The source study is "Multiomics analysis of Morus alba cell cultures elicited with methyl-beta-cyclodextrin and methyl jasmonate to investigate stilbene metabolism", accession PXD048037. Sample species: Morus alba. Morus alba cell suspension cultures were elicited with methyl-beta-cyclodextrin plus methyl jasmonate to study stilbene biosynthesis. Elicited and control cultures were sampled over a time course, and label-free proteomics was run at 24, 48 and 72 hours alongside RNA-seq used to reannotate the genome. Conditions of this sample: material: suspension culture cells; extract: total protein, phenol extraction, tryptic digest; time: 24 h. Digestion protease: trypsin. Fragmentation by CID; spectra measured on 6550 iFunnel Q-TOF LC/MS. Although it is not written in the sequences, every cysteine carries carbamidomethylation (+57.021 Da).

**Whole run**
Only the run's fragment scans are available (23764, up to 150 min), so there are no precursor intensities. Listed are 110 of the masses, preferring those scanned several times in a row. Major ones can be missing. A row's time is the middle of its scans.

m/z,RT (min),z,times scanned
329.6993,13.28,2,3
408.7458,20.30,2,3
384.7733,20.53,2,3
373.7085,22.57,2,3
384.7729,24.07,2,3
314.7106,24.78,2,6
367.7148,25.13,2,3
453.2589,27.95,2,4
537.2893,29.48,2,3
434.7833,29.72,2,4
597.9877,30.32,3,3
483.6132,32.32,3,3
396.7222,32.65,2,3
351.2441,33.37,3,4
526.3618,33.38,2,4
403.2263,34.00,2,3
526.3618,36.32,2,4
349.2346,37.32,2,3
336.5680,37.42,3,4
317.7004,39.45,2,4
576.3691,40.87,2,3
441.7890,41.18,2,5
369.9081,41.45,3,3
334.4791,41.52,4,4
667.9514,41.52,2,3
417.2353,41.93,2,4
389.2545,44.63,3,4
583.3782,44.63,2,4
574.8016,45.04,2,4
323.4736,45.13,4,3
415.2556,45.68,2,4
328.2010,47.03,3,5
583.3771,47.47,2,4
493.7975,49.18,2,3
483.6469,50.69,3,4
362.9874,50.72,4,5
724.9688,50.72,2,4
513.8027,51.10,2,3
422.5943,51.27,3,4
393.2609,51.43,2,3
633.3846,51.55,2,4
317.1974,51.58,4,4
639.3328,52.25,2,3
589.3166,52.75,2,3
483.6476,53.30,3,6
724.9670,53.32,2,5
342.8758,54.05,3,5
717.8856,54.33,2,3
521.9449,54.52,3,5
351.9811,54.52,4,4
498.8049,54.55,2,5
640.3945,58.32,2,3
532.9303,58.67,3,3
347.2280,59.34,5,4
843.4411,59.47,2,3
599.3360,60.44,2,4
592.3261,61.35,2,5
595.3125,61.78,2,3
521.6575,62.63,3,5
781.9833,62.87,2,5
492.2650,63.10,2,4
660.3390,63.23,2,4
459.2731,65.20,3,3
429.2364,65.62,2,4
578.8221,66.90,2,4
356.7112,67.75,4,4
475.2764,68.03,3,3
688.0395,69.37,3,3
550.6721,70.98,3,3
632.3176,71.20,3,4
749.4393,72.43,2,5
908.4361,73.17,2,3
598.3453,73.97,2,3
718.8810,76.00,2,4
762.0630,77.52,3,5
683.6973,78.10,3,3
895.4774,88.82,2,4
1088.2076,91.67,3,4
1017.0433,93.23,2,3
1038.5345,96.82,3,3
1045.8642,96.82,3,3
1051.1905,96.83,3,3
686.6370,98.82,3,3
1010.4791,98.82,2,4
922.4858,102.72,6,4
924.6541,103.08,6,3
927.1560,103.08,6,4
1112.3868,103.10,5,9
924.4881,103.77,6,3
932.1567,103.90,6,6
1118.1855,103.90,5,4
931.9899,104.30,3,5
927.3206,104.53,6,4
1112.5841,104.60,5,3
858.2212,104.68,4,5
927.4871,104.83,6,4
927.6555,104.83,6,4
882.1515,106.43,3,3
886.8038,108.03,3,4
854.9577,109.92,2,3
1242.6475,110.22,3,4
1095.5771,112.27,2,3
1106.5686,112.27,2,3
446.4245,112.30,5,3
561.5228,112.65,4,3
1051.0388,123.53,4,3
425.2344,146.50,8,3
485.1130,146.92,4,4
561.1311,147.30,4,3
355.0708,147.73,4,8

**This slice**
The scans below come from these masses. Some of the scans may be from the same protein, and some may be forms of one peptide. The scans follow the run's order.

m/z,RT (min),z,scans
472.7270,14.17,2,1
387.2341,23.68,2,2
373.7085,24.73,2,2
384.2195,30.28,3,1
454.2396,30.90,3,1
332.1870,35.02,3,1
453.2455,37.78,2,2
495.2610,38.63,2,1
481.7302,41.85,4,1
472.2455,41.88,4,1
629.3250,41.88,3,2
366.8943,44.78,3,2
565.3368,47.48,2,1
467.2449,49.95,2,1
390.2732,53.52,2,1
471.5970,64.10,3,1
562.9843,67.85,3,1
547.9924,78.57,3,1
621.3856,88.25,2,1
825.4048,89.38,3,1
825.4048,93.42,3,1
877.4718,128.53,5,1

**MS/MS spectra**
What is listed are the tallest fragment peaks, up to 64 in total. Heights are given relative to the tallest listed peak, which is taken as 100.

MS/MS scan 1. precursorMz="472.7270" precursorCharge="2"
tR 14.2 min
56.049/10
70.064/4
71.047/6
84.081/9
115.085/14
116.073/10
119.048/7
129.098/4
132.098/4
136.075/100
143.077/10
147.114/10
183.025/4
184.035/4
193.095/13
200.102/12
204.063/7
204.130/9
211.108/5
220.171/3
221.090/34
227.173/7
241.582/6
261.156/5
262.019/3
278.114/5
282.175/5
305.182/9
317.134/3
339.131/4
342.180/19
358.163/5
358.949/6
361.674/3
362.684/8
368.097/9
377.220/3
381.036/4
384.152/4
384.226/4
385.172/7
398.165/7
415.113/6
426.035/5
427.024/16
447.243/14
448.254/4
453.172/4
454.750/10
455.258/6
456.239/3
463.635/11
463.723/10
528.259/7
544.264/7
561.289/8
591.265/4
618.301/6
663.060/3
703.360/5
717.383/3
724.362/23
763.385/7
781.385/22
Ion assignments: 136.075 Y immonium | 221.090 b2 | 724.362 y7 | 781.385 y8 | 193.095 a2 | 147.114 y1 | 463.723 precursor-H2O 2+ | 84.081 K-NH3 immonium | 305.182 y3 | 561.289 y6 | 362.684 y7 2+ | 544.264 y6-NH3 | 763.385 y8-H2O | 278.114 internal YN | 384.152 b3
Best hit: YGYNAATGK
Est. probability: 0.98
Close rivals: none

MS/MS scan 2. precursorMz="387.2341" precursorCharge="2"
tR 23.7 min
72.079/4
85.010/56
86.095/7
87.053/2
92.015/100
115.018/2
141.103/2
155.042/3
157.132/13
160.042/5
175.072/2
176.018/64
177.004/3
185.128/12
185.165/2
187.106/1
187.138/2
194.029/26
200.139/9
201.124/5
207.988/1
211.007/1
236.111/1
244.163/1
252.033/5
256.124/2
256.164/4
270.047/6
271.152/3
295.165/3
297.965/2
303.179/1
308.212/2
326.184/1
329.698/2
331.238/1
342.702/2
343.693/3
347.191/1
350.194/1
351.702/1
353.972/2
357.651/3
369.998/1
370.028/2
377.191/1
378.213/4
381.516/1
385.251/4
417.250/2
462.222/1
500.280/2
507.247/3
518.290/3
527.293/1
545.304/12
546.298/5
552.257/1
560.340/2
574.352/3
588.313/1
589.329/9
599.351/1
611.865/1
Ion assignments: 157.132 a2 | 185.128 b2 | 589.329 y5 | 86.095 L/I immonium | 256.164 b3 | 518.290 y4 | 295.165 y5 2+ | 500.280 y4-H2O | 417.250 y3 | 342.702 y6-H2O 2+ | 351.702 y6 2+
Best hit: AIATELR
Est. probability: 0.85
Close rivals: none

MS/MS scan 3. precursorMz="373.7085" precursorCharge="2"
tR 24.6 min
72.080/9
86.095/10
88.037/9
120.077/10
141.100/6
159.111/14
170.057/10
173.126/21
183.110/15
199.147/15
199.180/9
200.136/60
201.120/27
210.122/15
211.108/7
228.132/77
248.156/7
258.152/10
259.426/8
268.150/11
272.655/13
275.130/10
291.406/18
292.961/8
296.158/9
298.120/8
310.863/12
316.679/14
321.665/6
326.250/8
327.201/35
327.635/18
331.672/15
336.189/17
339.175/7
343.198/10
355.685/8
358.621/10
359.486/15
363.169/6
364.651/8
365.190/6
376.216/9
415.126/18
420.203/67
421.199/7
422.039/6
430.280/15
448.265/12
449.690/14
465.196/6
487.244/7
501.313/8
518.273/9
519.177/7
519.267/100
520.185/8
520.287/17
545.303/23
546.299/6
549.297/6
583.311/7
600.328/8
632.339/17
Ion assignments: 519.267 y5 | 228.132 b2 | 420.203 y4 | 200.136 a2 | 327.201 b3 | 210.122 b2-H2O | 316.679 y6 2+ | 86.095 L/I immonium | 72.080 V immonium | 88.037 D immonium | 211.108 b2-NH3 | 248.156 y2 | 365.190 precursor-NH3 2+
Best hit: NIVGDTK
Est. probability: 0.75
Close rivals: none

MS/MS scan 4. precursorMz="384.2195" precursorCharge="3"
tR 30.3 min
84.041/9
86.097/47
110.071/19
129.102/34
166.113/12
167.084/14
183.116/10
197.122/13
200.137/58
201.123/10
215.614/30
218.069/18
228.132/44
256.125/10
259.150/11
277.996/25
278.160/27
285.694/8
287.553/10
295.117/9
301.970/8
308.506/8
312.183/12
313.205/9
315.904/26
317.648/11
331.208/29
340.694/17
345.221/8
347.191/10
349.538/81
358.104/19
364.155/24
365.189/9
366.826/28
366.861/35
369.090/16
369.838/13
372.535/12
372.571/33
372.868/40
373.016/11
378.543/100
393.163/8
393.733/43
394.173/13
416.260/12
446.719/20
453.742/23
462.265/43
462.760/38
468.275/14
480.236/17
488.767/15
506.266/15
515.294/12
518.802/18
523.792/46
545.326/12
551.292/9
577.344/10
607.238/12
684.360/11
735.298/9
Ion assignments: 378.543 precursor-NH3 3+ | 200.137 a2 | 86.097 L/I immonium | 228.132 b2 | 462.265 y7 2+ | 393.733 y6 2+ | 453.742 y7-NH3 2+ | 110.071 H immonium | 518.802 y8 2+ | 488.767 b8 2+ | 166.113 y2 2+ | 365.189 b3
Best hit: NLHLNLDRR
Est. probability: 0.95
Close rivals: none

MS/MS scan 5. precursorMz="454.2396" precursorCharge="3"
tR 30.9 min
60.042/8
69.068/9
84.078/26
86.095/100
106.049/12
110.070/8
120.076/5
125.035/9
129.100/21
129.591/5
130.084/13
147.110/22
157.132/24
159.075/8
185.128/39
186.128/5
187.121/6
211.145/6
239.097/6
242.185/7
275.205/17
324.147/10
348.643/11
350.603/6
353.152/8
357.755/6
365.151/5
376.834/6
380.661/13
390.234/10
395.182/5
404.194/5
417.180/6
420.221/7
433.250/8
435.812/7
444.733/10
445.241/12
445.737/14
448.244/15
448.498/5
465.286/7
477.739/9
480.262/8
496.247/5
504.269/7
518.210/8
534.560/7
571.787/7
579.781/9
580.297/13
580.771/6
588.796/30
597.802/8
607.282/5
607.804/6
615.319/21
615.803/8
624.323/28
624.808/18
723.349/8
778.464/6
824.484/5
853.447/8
Ion assignments: 86.095 L/I immonium | 185.128 b2 | 588.796 y10 2+ | 624.323 y11 2+ | 157.132 a2 | 147.110 y1 | 615.319 y11-H2O 2+ | 275.205 y2 | 390.234 y3 | 324.147 internal WH | 579.781 y10-H2O 2+ | 615.803 y11-NH3 2+ | 723.349 b7 | 110.070 H immonium | 853.447 y8 | 159.075 internal SA | 607.804 b11 2+ | 395.182 internal AWH
Best hit: LAWHSAGTFDKK
Est. probability: 0.99
Close rivals: none

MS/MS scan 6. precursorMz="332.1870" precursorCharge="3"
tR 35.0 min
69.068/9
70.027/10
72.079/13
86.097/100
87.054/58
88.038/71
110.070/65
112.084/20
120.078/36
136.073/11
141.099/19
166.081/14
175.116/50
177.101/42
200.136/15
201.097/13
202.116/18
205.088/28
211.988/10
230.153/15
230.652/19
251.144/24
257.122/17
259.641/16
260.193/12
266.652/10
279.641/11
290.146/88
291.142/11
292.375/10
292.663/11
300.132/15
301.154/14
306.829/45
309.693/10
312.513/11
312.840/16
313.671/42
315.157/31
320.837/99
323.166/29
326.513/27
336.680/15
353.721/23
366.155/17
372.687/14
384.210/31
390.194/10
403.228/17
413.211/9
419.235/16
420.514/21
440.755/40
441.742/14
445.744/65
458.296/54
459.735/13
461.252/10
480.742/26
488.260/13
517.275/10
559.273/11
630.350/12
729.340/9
Ion assignments: 86.097 L/I immonium | 290.146 y2 | 88.038 D immonium | 110.070 H immonium | 87.054 a1 | 175.116 y1 | 440.755 y7 2+ | 384.210 y6 2+ | 326.513 precursor-NH3 3+ | 202.116 y3 2+ | 403.228 y3 | 200.136 a2 | 630.350 y5 | 461.252 b4-NH3 | 517.275 y4
Best hit: NLHLNLDR
Est. probability: 0.99
Close rivals: none

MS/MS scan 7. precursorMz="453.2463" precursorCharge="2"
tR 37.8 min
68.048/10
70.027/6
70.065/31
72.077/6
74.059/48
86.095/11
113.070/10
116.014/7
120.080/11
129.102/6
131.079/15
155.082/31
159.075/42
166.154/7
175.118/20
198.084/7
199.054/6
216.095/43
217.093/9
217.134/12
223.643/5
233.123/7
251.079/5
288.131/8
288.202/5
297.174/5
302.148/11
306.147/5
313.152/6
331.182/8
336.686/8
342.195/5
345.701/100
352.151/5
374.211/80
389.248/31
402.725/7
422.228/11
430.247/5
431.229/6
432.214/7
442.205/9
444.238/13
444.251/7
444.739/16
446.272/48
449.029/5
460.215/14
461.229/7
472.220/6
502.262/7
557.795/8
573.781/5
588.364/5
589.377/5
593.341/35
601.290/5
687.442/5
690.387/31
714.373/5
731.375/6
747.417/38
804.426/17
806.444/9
Ion assignments: 345.701 y6 2+ | 374.211 y7 2+ | 74.059 a1 | 446.272 y4 | 216.095 b3 | 159.075 b2 | 747.417 y7 | 593.341 y5 | 155.082 internal GP | 690.387 y6 | 389.248 y3 | 70.065 P immonium | 175.118 y1 | 804.426 y8 | 444.739 precursor-NH3 2+ | 131.079 a2 | 460.215 b5 | 444.238 precursor-H2O 2+ | 86.095 L/I immonium | 120.080 F immonium | 302.148 internal GPF | 442.205 b5-H2O | 198.084 b3-H2O | 402.725 y8 2+ | 313.152 b4 | 731.375 b8 | 297.174 y5 2+ | 223.643 y4 2+ | 288.202 y2 | 306.147 internal FGT
Best hit: TGGPFGTIR
Est. probability: 0.99
Close rivals: none

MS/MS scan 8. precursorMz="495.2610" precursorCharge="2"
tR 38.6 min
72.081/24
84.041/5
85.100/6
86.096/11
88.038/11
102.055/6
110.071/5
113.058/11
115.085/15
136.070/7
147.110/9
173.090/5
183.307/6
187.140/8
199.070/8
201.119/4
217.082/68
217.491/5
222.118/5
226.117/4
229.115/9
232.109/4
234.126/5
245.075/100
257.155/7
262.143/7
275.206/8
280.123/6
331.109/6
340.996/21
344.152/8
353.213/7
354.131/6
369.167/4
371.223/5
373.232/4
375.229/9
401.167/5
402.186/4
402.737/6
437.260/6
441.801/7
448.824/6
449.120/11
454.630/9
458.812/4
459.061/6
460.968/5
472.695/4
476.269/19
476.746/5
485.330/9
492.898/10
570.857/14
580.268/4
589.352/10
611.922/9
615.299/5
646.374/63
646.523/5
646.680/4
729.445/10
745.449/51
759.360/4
Ion assignments: 245.075 b2 | 217.082 a2 | 646.374 y6 | 745.449 y7 | 72.081 V immonium | 476.269 y4 | 86.096 L/I immonium | 88.038 a1 | 589.352 y5 | 375.229 y3 | 147.110 y1 | 344.152 b3 | 262.143 y2 | 102.055 E immonium | 615.299 b6 | 401.167 b4 | 373.232 y7 2+
Best hit: DEVGLTLDK
Est. probability: 0.99
Close rivals: none

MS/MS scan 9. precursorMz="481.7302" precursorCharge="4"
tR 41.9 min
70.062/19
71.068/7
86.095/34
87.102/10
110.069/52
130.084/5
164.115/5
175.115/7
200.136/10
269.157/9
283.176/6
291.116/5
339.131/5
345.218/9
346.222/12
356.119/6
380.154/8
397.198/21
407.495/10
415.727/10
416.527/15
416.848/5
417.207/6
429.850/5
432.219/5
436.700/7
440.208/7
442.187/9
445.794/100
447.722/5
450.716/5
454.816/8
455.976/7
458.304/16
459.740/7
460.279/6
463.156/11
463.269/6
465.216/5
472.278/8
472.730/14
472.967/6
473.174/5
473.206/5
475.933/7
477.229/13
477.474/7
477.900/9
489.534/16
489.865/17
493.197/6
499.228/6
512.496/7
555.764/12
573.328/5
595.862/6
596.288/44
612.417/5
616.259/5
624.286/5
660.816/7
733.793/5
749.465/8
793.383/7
Ion assignments: 110.069 H immonium | 596.288 y17 3+ | 86.095 L/I immonium | 70.062 P immonium | 489.865 b14 3+ 13C | 458.304 y4 | 489.534 b14 3+ | 416.527 y12 3+ | 477.229 precursor-H2O 4+ | 555.764 y11 2+ | 477.900 y14 3+ | 345.218 y3 | 477.474 precursor-NH3 4+ | 440.208 y13 3+ | 175.115 y1 | 493.197 b4 | 733.793 b14 2+ | 624.286 y12 2+
Best hit: HPEELAHGANSGLDIAVR with a calcium ion in place of two protons (+37.947 Da) (unlocalised)
Est. probability: 0.35
Close rivals: none

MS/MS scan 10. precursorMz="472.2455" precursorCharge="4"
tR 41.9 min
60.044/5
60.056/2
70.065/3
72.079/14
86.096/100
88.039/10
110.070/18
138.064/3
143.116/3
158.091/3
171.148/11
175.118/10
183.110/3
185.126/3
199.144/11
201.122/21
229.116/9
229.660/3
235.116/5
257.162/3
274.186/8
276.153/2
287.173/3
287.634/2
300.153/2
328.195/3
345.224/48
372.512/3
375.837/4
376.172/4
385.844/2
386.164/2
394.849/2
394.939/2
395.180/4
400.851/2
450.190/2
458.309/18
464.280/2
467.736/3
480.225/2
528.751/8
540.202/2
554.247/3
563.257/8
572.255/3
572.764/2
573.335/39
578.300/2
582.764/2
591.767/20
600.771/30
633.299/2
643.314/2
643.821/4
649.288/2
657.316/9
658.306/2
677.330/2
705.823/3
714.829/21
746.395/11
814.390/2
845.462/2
Ion assignments: 86.096 L/I immonium | 345.224 y3 | 573.335 y5 | 600.771 b12 2+ | 714.829 b14 2+ | 201.122 internal LD-CO | 591.767 b12-H2O 2+ | 110.070 H immonium | 458.309 y4 | 72.079 V immonium | 175.118 y1 | 88.039 D immonium | 229.116 internal LD | 657.316 b13 2+ | 274.186 y2 | 563.257 b11-H2O 2+ | 528.751 b10 2+ | 60.044 S immonium | 235.116 b2 | 287.173 y5 2+ | 185.126 internal LA | 705.823 b14-H2O 2+ | 257.162 y2-NH3 | 572.255 b11 2+ | 158.091 y1-NH3 | 229.660 y4 2+ | 70.065 P immonium | 467.736 precursor-H2O 4+ | 328.195 y3-NH3 | 677.330 b6 | 814.390 b7 | 300.153 internal DIA | 400.851 b12 3+
Best hit: HPEELAHGANSGLDIAVR
Est. probability: 0.99
Close rivals: none

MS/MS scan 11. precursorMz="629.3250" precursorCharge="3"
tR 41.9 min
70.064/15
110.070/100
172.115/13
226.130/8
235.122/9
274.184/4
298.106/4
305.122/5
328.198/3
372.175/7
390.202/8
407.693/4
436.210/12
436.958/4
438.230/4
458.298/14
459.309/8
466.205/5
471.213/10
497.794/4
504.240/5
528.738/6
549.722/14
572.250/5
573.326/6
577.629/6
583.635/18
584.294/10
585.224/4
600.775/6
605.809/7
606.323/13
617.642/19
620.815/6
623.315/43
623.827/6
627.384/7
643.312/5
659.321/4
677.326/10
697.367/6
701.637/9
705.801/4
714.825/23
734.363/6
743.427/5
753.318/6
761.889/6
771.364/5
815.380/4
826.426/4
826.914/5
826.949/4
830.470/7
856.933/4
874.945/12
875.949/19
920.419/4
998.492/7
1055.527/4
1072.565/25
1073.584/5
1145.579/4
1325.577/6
Same neutral mass as scan 10, in a different charge state and at about the same time. Recurring here: scan 10's b6, b10 2+, b11 2+, b12 2+, b14 2+, y2, y4 and y5.
Ion assignments: 110.070 H immonium | 623.315 precursor-H2O 3+ | 1072.565 y11 | 714.825 b14 2+ | 583.635 y17 3+ | 70.064 P immonium | 458.298 y4 | 874.945 y17 2+ | 436.210 b8 2+ | 677.326 b6 | 235.122 b2 | 830.470 y8 | 372.175 internal EEL | 600.775 b12 2+ | 697.367 y14 2+ | 528.738 b10 2+ | 761.889 y15 2+ | 573.326 y5 | 771.364 b15 2+ | 743.427 y7 | 572.250 b11 2+ | 659.321 b6-H2O | 1055.527 y11-NH3 | 407.693 b7 2+ | 826.426 y16 2+ | 274.184 y2 | 328.198 y3-NH3
Best hit: HPEELAHGANSGLDIAVR
Est. probability: 0.99
Close rivals: none

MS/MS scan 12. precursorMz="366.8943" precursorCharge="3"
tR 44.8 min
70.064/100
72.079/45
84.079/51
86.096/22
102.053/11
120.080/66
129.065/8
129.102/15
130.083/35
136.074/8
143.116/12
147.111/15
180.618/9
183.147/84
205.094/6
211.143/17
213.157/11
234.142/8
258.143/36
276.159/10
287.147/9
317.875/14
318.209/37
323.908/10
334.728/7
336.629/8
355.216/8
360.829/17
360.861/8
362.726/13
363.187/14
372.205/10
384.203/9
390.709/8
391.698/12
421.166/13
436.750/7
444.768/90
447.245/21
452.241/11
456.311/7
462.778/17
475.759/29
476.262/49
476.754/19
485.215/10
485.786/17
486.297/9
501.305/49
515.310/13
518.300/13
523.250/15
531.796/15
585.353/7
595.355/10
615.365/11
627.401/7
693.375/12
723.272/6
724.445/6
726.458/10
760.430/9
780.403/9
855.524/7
Ion assignments: 70.064 P immonium | 444.768 y7 2+ | 183.147 a2 | 120.080 F immonium | 84.079 K-NH3 immonium | 501.305 y8 2+ | 72.079 V immonium | 258.143 y2-H2O | 130.083 y1-NH3 | 86.096 L/I immonium | 211.143 b2 | 129.102 y1-H2O | 147.111 y1 | 362.726 b6 2+ | 102.053 E immonium | 213.157 internal LV | 276.159 y2 | 585.353 y5 | 724.445 b6
Best hit: PIFRPLVEK
Est. probability: 0.99
Close rivals: none

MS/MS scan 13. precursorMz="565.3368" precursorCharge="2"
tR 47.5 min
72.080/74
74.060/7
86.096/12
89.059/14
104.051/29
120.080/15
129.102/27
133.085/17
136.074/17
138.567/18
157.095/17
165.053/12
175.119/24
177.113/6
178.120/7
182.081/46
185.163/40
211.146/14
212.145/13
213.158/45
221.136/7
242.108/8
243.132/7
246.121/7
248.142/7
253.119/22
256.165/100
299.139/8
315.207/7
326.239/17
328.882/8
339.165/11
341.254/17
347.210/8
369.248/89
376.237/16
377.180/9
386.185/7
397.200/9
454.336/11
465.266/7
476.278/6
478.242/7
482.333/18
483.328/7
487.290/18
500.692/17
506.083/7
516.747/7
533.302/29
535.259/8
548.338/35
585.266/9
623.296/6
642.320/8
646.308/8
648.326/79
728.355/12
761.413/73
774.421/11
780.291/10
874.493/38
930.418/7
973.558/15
Ion assignments: 256.165 b3 | 369.248 b4 | 648.326 y6 | 72.080 V immonium | 761.413 y7 | 213.158 internal VI | 185.163 internal VI-CO | 874.493 y8 | 533.302 y5 | 129.102 a2 | 175.119 y1 | 482.333 b5 | 487.290 y9 2+ | 341.254 a4 | 157.095 b2 | 973.558 y9 | 86.096 L/I immonium | 454.336 a5 | 74.060 T immonium | 476.278 y4
Best hit: GVVIIDGTTVR
Est. probability: 0.99
Close rivals: none

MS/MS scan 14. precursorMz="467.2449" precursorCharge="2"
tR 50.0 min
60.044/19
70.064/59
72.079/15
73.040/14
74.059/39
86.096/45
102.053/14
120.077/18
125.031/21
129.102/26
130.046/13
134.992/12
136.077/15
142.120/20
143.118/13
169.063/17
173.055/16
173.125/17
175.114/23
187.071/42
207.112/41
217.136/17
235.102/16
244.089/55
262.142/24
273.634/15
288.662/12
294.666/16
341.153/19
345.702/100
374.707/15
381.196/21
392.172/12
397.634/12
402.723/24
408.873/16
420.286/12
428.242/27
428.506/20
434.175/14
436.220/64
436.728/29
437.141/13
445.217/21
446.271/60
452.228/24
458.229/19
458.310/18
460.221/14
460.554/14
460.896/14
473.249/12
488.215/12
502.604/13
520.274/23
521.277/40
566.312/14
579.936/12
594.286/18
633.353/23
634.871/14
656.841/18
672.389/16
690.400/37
Compared with scan 7, this peptide measures about 28.00 Da heavier. Shared peaks include scan 7's y4, y6, y6 2+ and y8 2+. Shifted by that mass: scan 7's b2 to 187.071, b3 to 244.089, b5 to 488.215.
Ion assignments: 345.702 y6 2+ | 446.271 y4 | 70.064 P immonium | 244.089 b3 | 86.096 L/I immonium | 187.071 b2 | 74.059 T immonium | 690.400 y6 | 402.723 y8 2+ | 169.063 b2-H2O | 672.389 y6-H2O | 460.221 a5 | 102.053 a1 | 288.662 y5-NH3 2+ | 488.215 b5
Best hit: [+27.9949]-TGGPFGTIR
Est. probability: 0.80
Close rivals: none

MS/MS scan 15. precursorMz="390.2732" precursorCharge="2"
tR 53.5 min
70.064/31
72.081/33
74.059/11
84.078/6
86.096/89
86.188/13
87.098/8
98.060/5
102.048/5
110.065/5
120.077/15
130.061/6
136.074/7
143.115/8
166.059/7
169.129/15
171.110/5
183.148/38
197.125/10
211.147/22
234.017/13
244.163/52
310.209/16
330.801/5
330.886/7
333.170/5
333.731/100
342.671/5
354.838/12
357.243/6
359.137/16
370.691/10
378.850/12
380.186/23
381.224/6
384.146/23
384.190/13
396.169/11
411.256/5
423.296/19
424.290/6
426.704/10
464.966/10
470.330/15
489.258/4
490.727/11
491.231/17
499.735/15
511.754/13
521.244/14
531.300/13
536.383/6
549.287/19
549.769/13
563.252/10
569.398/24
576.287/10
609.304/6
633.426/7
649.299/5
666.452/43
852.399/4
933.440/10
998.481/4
Ion assignments: 333.731 y6 2+ | 86.096 L/I immonium | 244.163 y2 | 666.452 y6 | 183.148 a2 | 72.081 V immonium | 70.064 P immonium | 569.398 y5 | 211.147 b2 | 423.296 b4 | 310.209 b3 | 470.330 y4 | 87.098 L/I immonium 13C | 633.426 b6 | 536.383 b5 | 357.243 y3
Best hit: LPVIIPK
Est. probability: 0.95
Close rivals: none

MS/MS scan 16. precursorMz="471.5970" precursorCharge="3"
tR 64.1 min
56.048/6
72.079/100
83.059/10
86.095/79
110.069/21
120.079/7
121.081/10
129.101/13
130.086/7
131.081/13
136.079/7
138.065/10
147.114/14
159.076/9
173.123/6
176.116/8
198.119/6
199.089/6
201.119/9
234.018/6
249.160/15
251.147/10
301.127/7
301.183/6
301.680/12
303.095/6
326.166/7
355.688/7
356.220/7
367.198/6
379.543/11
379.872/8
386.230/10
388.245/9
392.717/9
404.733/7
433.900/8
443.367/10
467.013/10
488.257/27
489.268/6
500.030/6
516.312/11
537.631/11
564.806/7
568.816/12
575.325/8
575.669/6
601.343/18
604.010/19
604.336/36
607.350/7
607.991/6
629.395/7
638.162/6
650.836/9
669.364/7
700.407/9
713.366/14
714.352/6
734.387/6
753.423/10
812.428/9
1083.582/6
Ion assignments: 72.079 V immonium | 86.095 L/I immonium | 488.257 y4 | 110.069 H immonium | 601.343 y5 | 249.160 a2 | 147.114 y1 | 713.366 b6 | 129.101 y1-H2O | 568.816 y10 2+ | 379.543 y10 3+ | 386.230 y7 2+ | 812.428 b7 | 700.407 y6 | 433.900 y11 3+ | 120.079 F immonium | 301.127 internal YH | 130.086 y1-NH3
Best hit: LYHLDAVLGHFK
Est. probability: 0.99
Close rivals: none

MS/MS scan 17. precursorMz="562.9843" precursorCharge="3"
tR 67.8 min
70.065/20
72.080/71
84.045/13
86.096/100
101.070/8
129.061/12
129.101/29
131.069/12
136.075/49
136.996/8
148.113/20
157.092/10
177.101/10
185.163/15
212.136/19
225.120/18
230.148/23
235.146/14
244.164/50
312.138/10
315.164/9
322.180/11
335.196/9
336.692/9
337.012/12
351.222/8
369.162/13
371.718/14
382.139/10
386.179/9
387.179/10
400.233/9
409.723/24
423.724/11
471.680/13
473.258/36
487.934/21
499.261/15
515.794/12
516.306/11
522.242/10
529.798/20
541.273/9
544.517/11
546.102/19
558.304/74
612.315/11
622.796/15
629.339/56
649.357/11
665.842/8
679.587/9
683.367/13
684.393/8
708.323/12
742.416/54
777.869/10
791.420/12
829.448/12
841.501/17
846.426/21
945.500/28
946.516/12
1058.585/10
Ion assignments: 86.096 L/I immonium | 558.304 y5 | 72.080 V immonium | 629.339 y6 | 742.416 y7 | 244.164 y2 | 136.075 Y immonium | 473.258 b9 2+ | 129.101 y1-H2O | 945.500 b9 | 230.148 b2 | 846.426 b8 | 70.065 P immonium | 529.798 b10 2+ | 212.136 b2-H2O | 841.501 y8 | 371.718 y7 2+ | 84.045 E-H2O immonium | 683.367 b7 | 612.315 y6-NH3 | 423.724 b8 2+ | 1058.585 b10 | 386.179 internal AGWA | 541.273 y5-NH3
Best hit: TKPAGVEYVIAGWAPK
Est. probability: 0.90
Close rivals: none

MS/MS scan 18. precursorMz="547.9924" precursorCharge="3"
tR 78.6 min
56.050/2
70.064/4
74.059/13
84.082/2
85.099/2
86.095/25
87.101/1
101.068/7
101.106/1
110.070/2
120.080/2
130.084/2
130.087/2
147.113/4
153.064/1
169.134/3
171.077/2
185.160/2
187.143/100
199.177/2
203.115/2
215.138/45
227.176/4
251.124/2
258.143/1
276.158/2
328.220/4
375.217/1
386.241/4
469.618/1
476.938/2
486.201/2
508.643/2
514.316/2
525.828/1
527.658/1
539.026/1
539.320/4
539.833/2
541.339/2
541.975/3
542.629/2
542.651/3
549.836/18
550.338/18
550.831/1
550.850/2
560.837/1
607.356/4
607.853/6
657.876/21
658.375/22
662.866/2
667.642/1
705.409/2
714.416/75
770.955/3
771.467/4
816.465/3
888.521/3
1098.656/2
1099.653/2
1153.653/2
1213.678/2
Ion assignments: 187.143 a2 | 714.416 y12 2+ | 215.138 b2 | 86.095 L/I immonium | 658.375 y11 2+ 13C | 657.876 y11 2+ | 550.338 y9 2+ 13C | 549.836 y9 2+ | 74.059 y1 2+ | 607.853 y10 2+ 13C | 227.176 internal LL | 607.356 y10 2+ | 147.113 y1 | 70.064 P immonium | 328.220 b3 | 770.955 y13 2+ | 888.521 y7 | 276.158 y2 | 705.409 y12-H2O 2+ | 1099.653 y9 13C | 1098.656 y9 | 120.080 F immonium | 1213.678 y10 | 130.087 y1-NH3 | 375.217 y3 | 101.106 K immonium | 258.143 y2-H2O
Best hit: TLLTDPIFRPLVEK
Est. probability: 0.99
Close rivals: none

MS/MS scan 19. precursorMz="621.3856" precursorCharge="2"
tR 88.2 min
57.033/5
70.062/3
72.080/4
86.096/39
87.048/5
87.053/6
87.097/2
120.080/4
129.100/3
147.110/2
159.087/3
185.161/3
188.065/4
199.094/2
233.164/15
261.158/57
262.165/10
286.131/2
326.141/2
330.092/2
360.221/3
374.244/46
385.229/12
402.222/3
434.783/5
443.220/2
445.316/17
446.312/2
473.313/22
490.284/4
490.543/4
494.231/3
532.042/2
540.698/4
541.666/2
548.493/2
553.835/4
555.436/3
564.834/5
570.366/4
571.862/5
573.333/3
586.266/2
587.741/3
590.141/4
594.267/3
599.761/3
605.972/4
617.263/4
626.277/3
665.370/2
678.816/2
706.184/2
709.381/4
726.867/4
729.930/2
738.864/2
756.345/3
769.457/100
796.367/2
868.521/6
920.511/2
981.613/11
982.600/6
Ion assignments: 769.457 y7 | 261.158 b2 | 374.244 b3 | 86.096 L/I immonium | 473.313 b4 | 445.316 a4 | 233.164 a2 | 385.229 y7 2+ | 981.613 y9 | 868.521 y8 | 564.834 y10 2+ | 120.080 F immonium | 570.366 b5 | 72.080 V immonium | 573.333 y5 | 70.062 P immonium
Best hit: IFLVPVADVIR
Est. probability: 0.99
Close rivals: none

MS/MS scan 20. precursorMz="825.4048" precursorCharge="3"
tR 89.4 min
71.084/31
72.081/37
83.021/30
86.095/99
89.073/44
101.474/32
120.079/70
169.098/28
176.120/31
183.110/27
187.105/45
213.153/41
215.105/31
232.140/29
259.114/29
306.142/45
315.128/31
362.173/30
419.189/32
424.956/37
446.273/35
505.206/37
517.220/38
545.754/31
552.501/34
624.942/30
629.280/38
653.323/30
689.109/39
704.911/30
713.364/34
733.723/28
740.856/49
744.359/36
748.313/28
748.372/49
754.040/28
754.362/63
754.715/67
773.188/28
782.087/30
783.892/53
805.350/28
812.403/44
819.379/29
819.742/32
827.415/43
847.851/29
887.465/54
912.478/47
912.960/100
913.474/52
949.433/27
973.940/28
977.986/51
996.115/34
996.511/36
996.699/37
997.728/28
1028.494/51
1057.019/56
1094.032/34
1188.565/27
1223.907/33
Ion assignments: 86.095 L/I immonium | 120.079 F immonium | 1057.019 y21 2+ | 783.892 y15 2+ | 1028.494 y20 2+ | 977.986 y19 2+ | 912.478 y18 2+ | 187.105 a2 | 306.142 internal FGT | 812.403 y8 | 827.415 y16 2+ | 72.081 V immonium | 996.511 y10 | 446.273 y4 | 819.742 precursor-NH3 3+ | 419.189 b4 | 215.105 b2 | 362.173 b3 | 232.140 y2 | 754.040 y22 3+
Best hit: DVFGTMGLSDQDIVALS[+27.9949]GGHTLGR
Est. probability: 0.35
Close rivals: none

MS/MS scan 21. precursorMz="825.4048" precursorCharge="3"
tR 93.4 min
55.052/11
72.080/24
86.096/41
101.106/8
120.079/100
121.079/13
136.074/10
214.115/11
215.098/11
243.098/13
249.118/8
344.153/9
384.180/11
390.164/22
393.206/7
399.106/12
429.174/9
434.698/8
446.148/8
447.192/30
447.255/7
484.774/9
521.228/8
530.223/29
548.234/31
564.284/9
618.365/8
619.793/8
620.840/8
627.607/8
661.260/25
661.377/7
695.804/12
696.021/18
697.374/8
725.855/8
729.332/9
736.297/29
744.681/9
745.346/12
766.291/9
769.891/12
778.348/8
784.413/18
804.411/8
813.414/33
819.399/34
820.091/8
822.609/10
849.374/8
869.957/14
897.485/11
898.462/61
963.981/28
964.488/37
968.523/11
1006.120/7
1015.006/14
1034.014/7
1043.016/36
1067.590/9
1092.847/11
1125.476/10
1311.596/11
Ion assignments: 120.079 F immonium | 898.462 y18 2+ | 86.096 L/I immonium | 964.488 y19 2+ 13C | 1043.016 y21 2+ | 819.399 precursor-H2O 3+ | 813.414 y16 2+ | 548.234 b5 | 447.192 b4 | 736.297 b7 | 530.223 b5-H2O | 963.981 y19 2+ | 661.260 b6-H2O | 72.080 V immonium | 390.164 b3 | 784.413 y8 | 869.957 y17 2+ | 243.098 b2 | 769.891 y15 2+ | 968.523 y10 | 897.485 y9 | 1067.590 y11 | 484.774 y10 2+ | 429.174 b4-H2O | 697.374 y7 | 446.148 internal SDQD | 849.374 b8 | 804.411 y16-H2O 2+ | 1034.014 y21-H2O 2+
Best hit: [+27.9949]-DVFGTMGLSDQDIVALSGGHTLGR
Est. probability: 0.85
Close rivals: none

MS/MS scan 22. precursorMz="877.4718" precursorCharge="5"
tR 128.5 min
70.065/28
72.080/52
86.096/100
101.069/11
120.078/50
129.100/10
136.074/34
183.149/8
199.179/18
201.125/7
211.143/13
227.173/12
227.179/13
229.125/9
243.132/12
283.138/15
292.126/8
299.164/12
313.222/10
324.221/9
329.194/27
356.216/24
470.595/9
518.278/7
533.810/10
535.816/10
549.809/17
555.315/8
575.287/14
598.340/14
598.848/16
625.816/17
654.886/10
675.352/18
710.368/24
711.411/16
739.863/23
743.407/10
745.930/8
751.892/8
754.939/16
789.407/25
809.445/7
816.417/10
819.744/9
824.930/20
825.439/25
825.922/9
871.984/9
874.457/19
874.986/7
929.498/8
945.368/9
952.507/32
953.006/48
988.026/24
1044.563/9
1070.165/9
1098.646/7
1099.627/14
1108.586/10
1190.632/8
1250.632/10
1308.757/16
Ion assignments: 86.096 L/I immonium | 72.080 V immonium | 120.078 F immonium | 953.006 y19 2+ 13C | 136.074 Y immonium | 952.507 y19 2+ | 70.065 P immonium | 329.194 y3 | 825.439 y16 2+ 13C | 789.407 y15 2+ | 710.368 y6 | 356.216 b3 | 988.026 y20 2+ | 739.863 y14 2+ | 824.930 y16 2+ | 874.457 y17 2+ | 675.352 y13 2+ | 199.179 a2 | 549.809 b9 2+ | 625.816 y12 2+ | 754.939 b13 2+ | 1308.757 b11 | 711.411 b12 2+ | 575.287 y11 2+ | 598.340 b10 2+ | 211.143 internal PI | 227.173 b2 | 243.132 internal LE | 654.886 b11 2+ | 743.407 internal PIKEQF | 816.417 y16-NH3 2+ | 1108.586 y22 2+ | 1250.632 y12 | 871.984 b15 2+ | 1044.563 y21 2+ | 183.149 internal PI-CO | 745.930 b13-H2O 2+ | 292.126 internal YQ | 929.498 b16 2+ | 518.278 y9 2+ | 201.125 internal IS | 809.445 y7
Best hit: LLEPIKEQFPIISYADFYQLAGVVAVEVTGGPEVPFHPGR
Est. probability: 0.99
Close rivals: none

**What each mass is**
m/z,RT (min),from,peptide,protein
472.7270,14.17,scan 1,YGYNAATGK,RuBisCO large subunit-binding protein subunit beta (W9QWD3)
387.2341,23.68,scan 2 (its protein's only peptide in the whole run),AIATELR,Exosome complex component (W9SRI6) (rests on one peptide)
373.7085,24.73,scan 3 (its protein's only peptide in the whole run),NIVGDTK (uncertain),"ABC transporter G family member 32 (W9RJB9), if the peptide is right (rests on one peptide)"
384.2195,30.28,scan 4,NLHLNLDRR,RNA-binding protein 8A (W9RID6)
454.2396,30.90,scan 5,LAWHSAGTFDKK,APX
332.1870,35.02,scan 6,NLHLNLDR,RNA-binding protein 8A (W9RID6)
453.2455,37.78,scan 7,TGGPFGTIR,APX
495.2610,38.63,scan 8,DEVGLTLDK,a variant or close relative of RuBisCO large subunit-binding protein subunit beta (W9QWD3)
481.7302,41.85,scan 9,"HPEELAHGANSGLDIAVR plus a calcium ion in place of two protons (+37.947 Da), site not determined (only a guess)","APX, if the peptide is right"
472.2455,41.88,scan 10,HPEELAHGANSGLDIAVR,APX
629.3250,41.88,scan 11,HPEELAHGANSGLDIAVR,APX
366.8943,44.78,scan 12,PIFRPLVEK,APX
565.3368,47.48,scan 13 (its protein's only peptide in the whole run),GVVIIDGTTVR,EF-hand domain-containing protein (W9RFZ5) (rests on one peptide)
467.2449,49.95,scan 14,[+27.9949]-TGGPFGTIR (uncertain),"APX, if the peptide is right"
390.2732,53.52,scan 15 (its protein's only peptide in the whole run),LPVIIPK,Serine/threonine-protein kinase ATR (W9QBZ9) (rests on one peptide)
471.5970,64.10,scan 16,LYHLDAVLGHFK,Glutathione S-transferase (W9RCX8)
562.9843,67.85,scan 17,TKPAGVEYVIAGWAPK,Glutathione S-transferase (W9RCX8)
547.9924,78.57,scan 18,TLLTDPIFRPLVEK,APX
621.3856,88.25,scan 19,IFLVPVADVIR,Nitrogen regulatory protein P-II-like protein (W9R4B9)
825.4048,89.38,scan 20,DVFGTMGLSDQDIVALS[+27.9949]GGHTLGR (only a guess),"APX, if the peptide is right"
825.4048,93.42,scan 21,[+27.9949]-DVFGTMGLSDQDIVALSGGHTLGR,APX
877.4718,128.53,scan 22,LLEPIKEQFPIISYADFYQLAGVVAVEVTGGPEVPFHPGR,APX

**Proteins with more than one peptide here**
- Scans 1 and 8: 2 peptides of RuBisCO large subunit-binding protein subunit beta (L484_002945, W9QWD3, Morus notabilis) or of its close relatives.
- Scans 4 and 6: 2 peptides of RNA-binding protein 8A (L484_015324, W9RID6, Morus notabilis). These scans cover residues 127-135 of its 193 residues.
- Scans 5, 7, 10, 11, 12, 18, 21 and 22: 7 peptides of L-ascorbate peroxidase (APX, A0A2P1EDR3, Morus alba). These scans cover residues 39-50, 53-119, 143-166 and 209-222 of its 249 residues. Scans 9, 14 and 20 may belong here too.
- Scans 16 and 17: 2 peptides of Glutathione S-transferase (L484_025426, W9RCX8, Morus notabilis). These scans cover residues 157-168 and 195-210 of its 242 residues.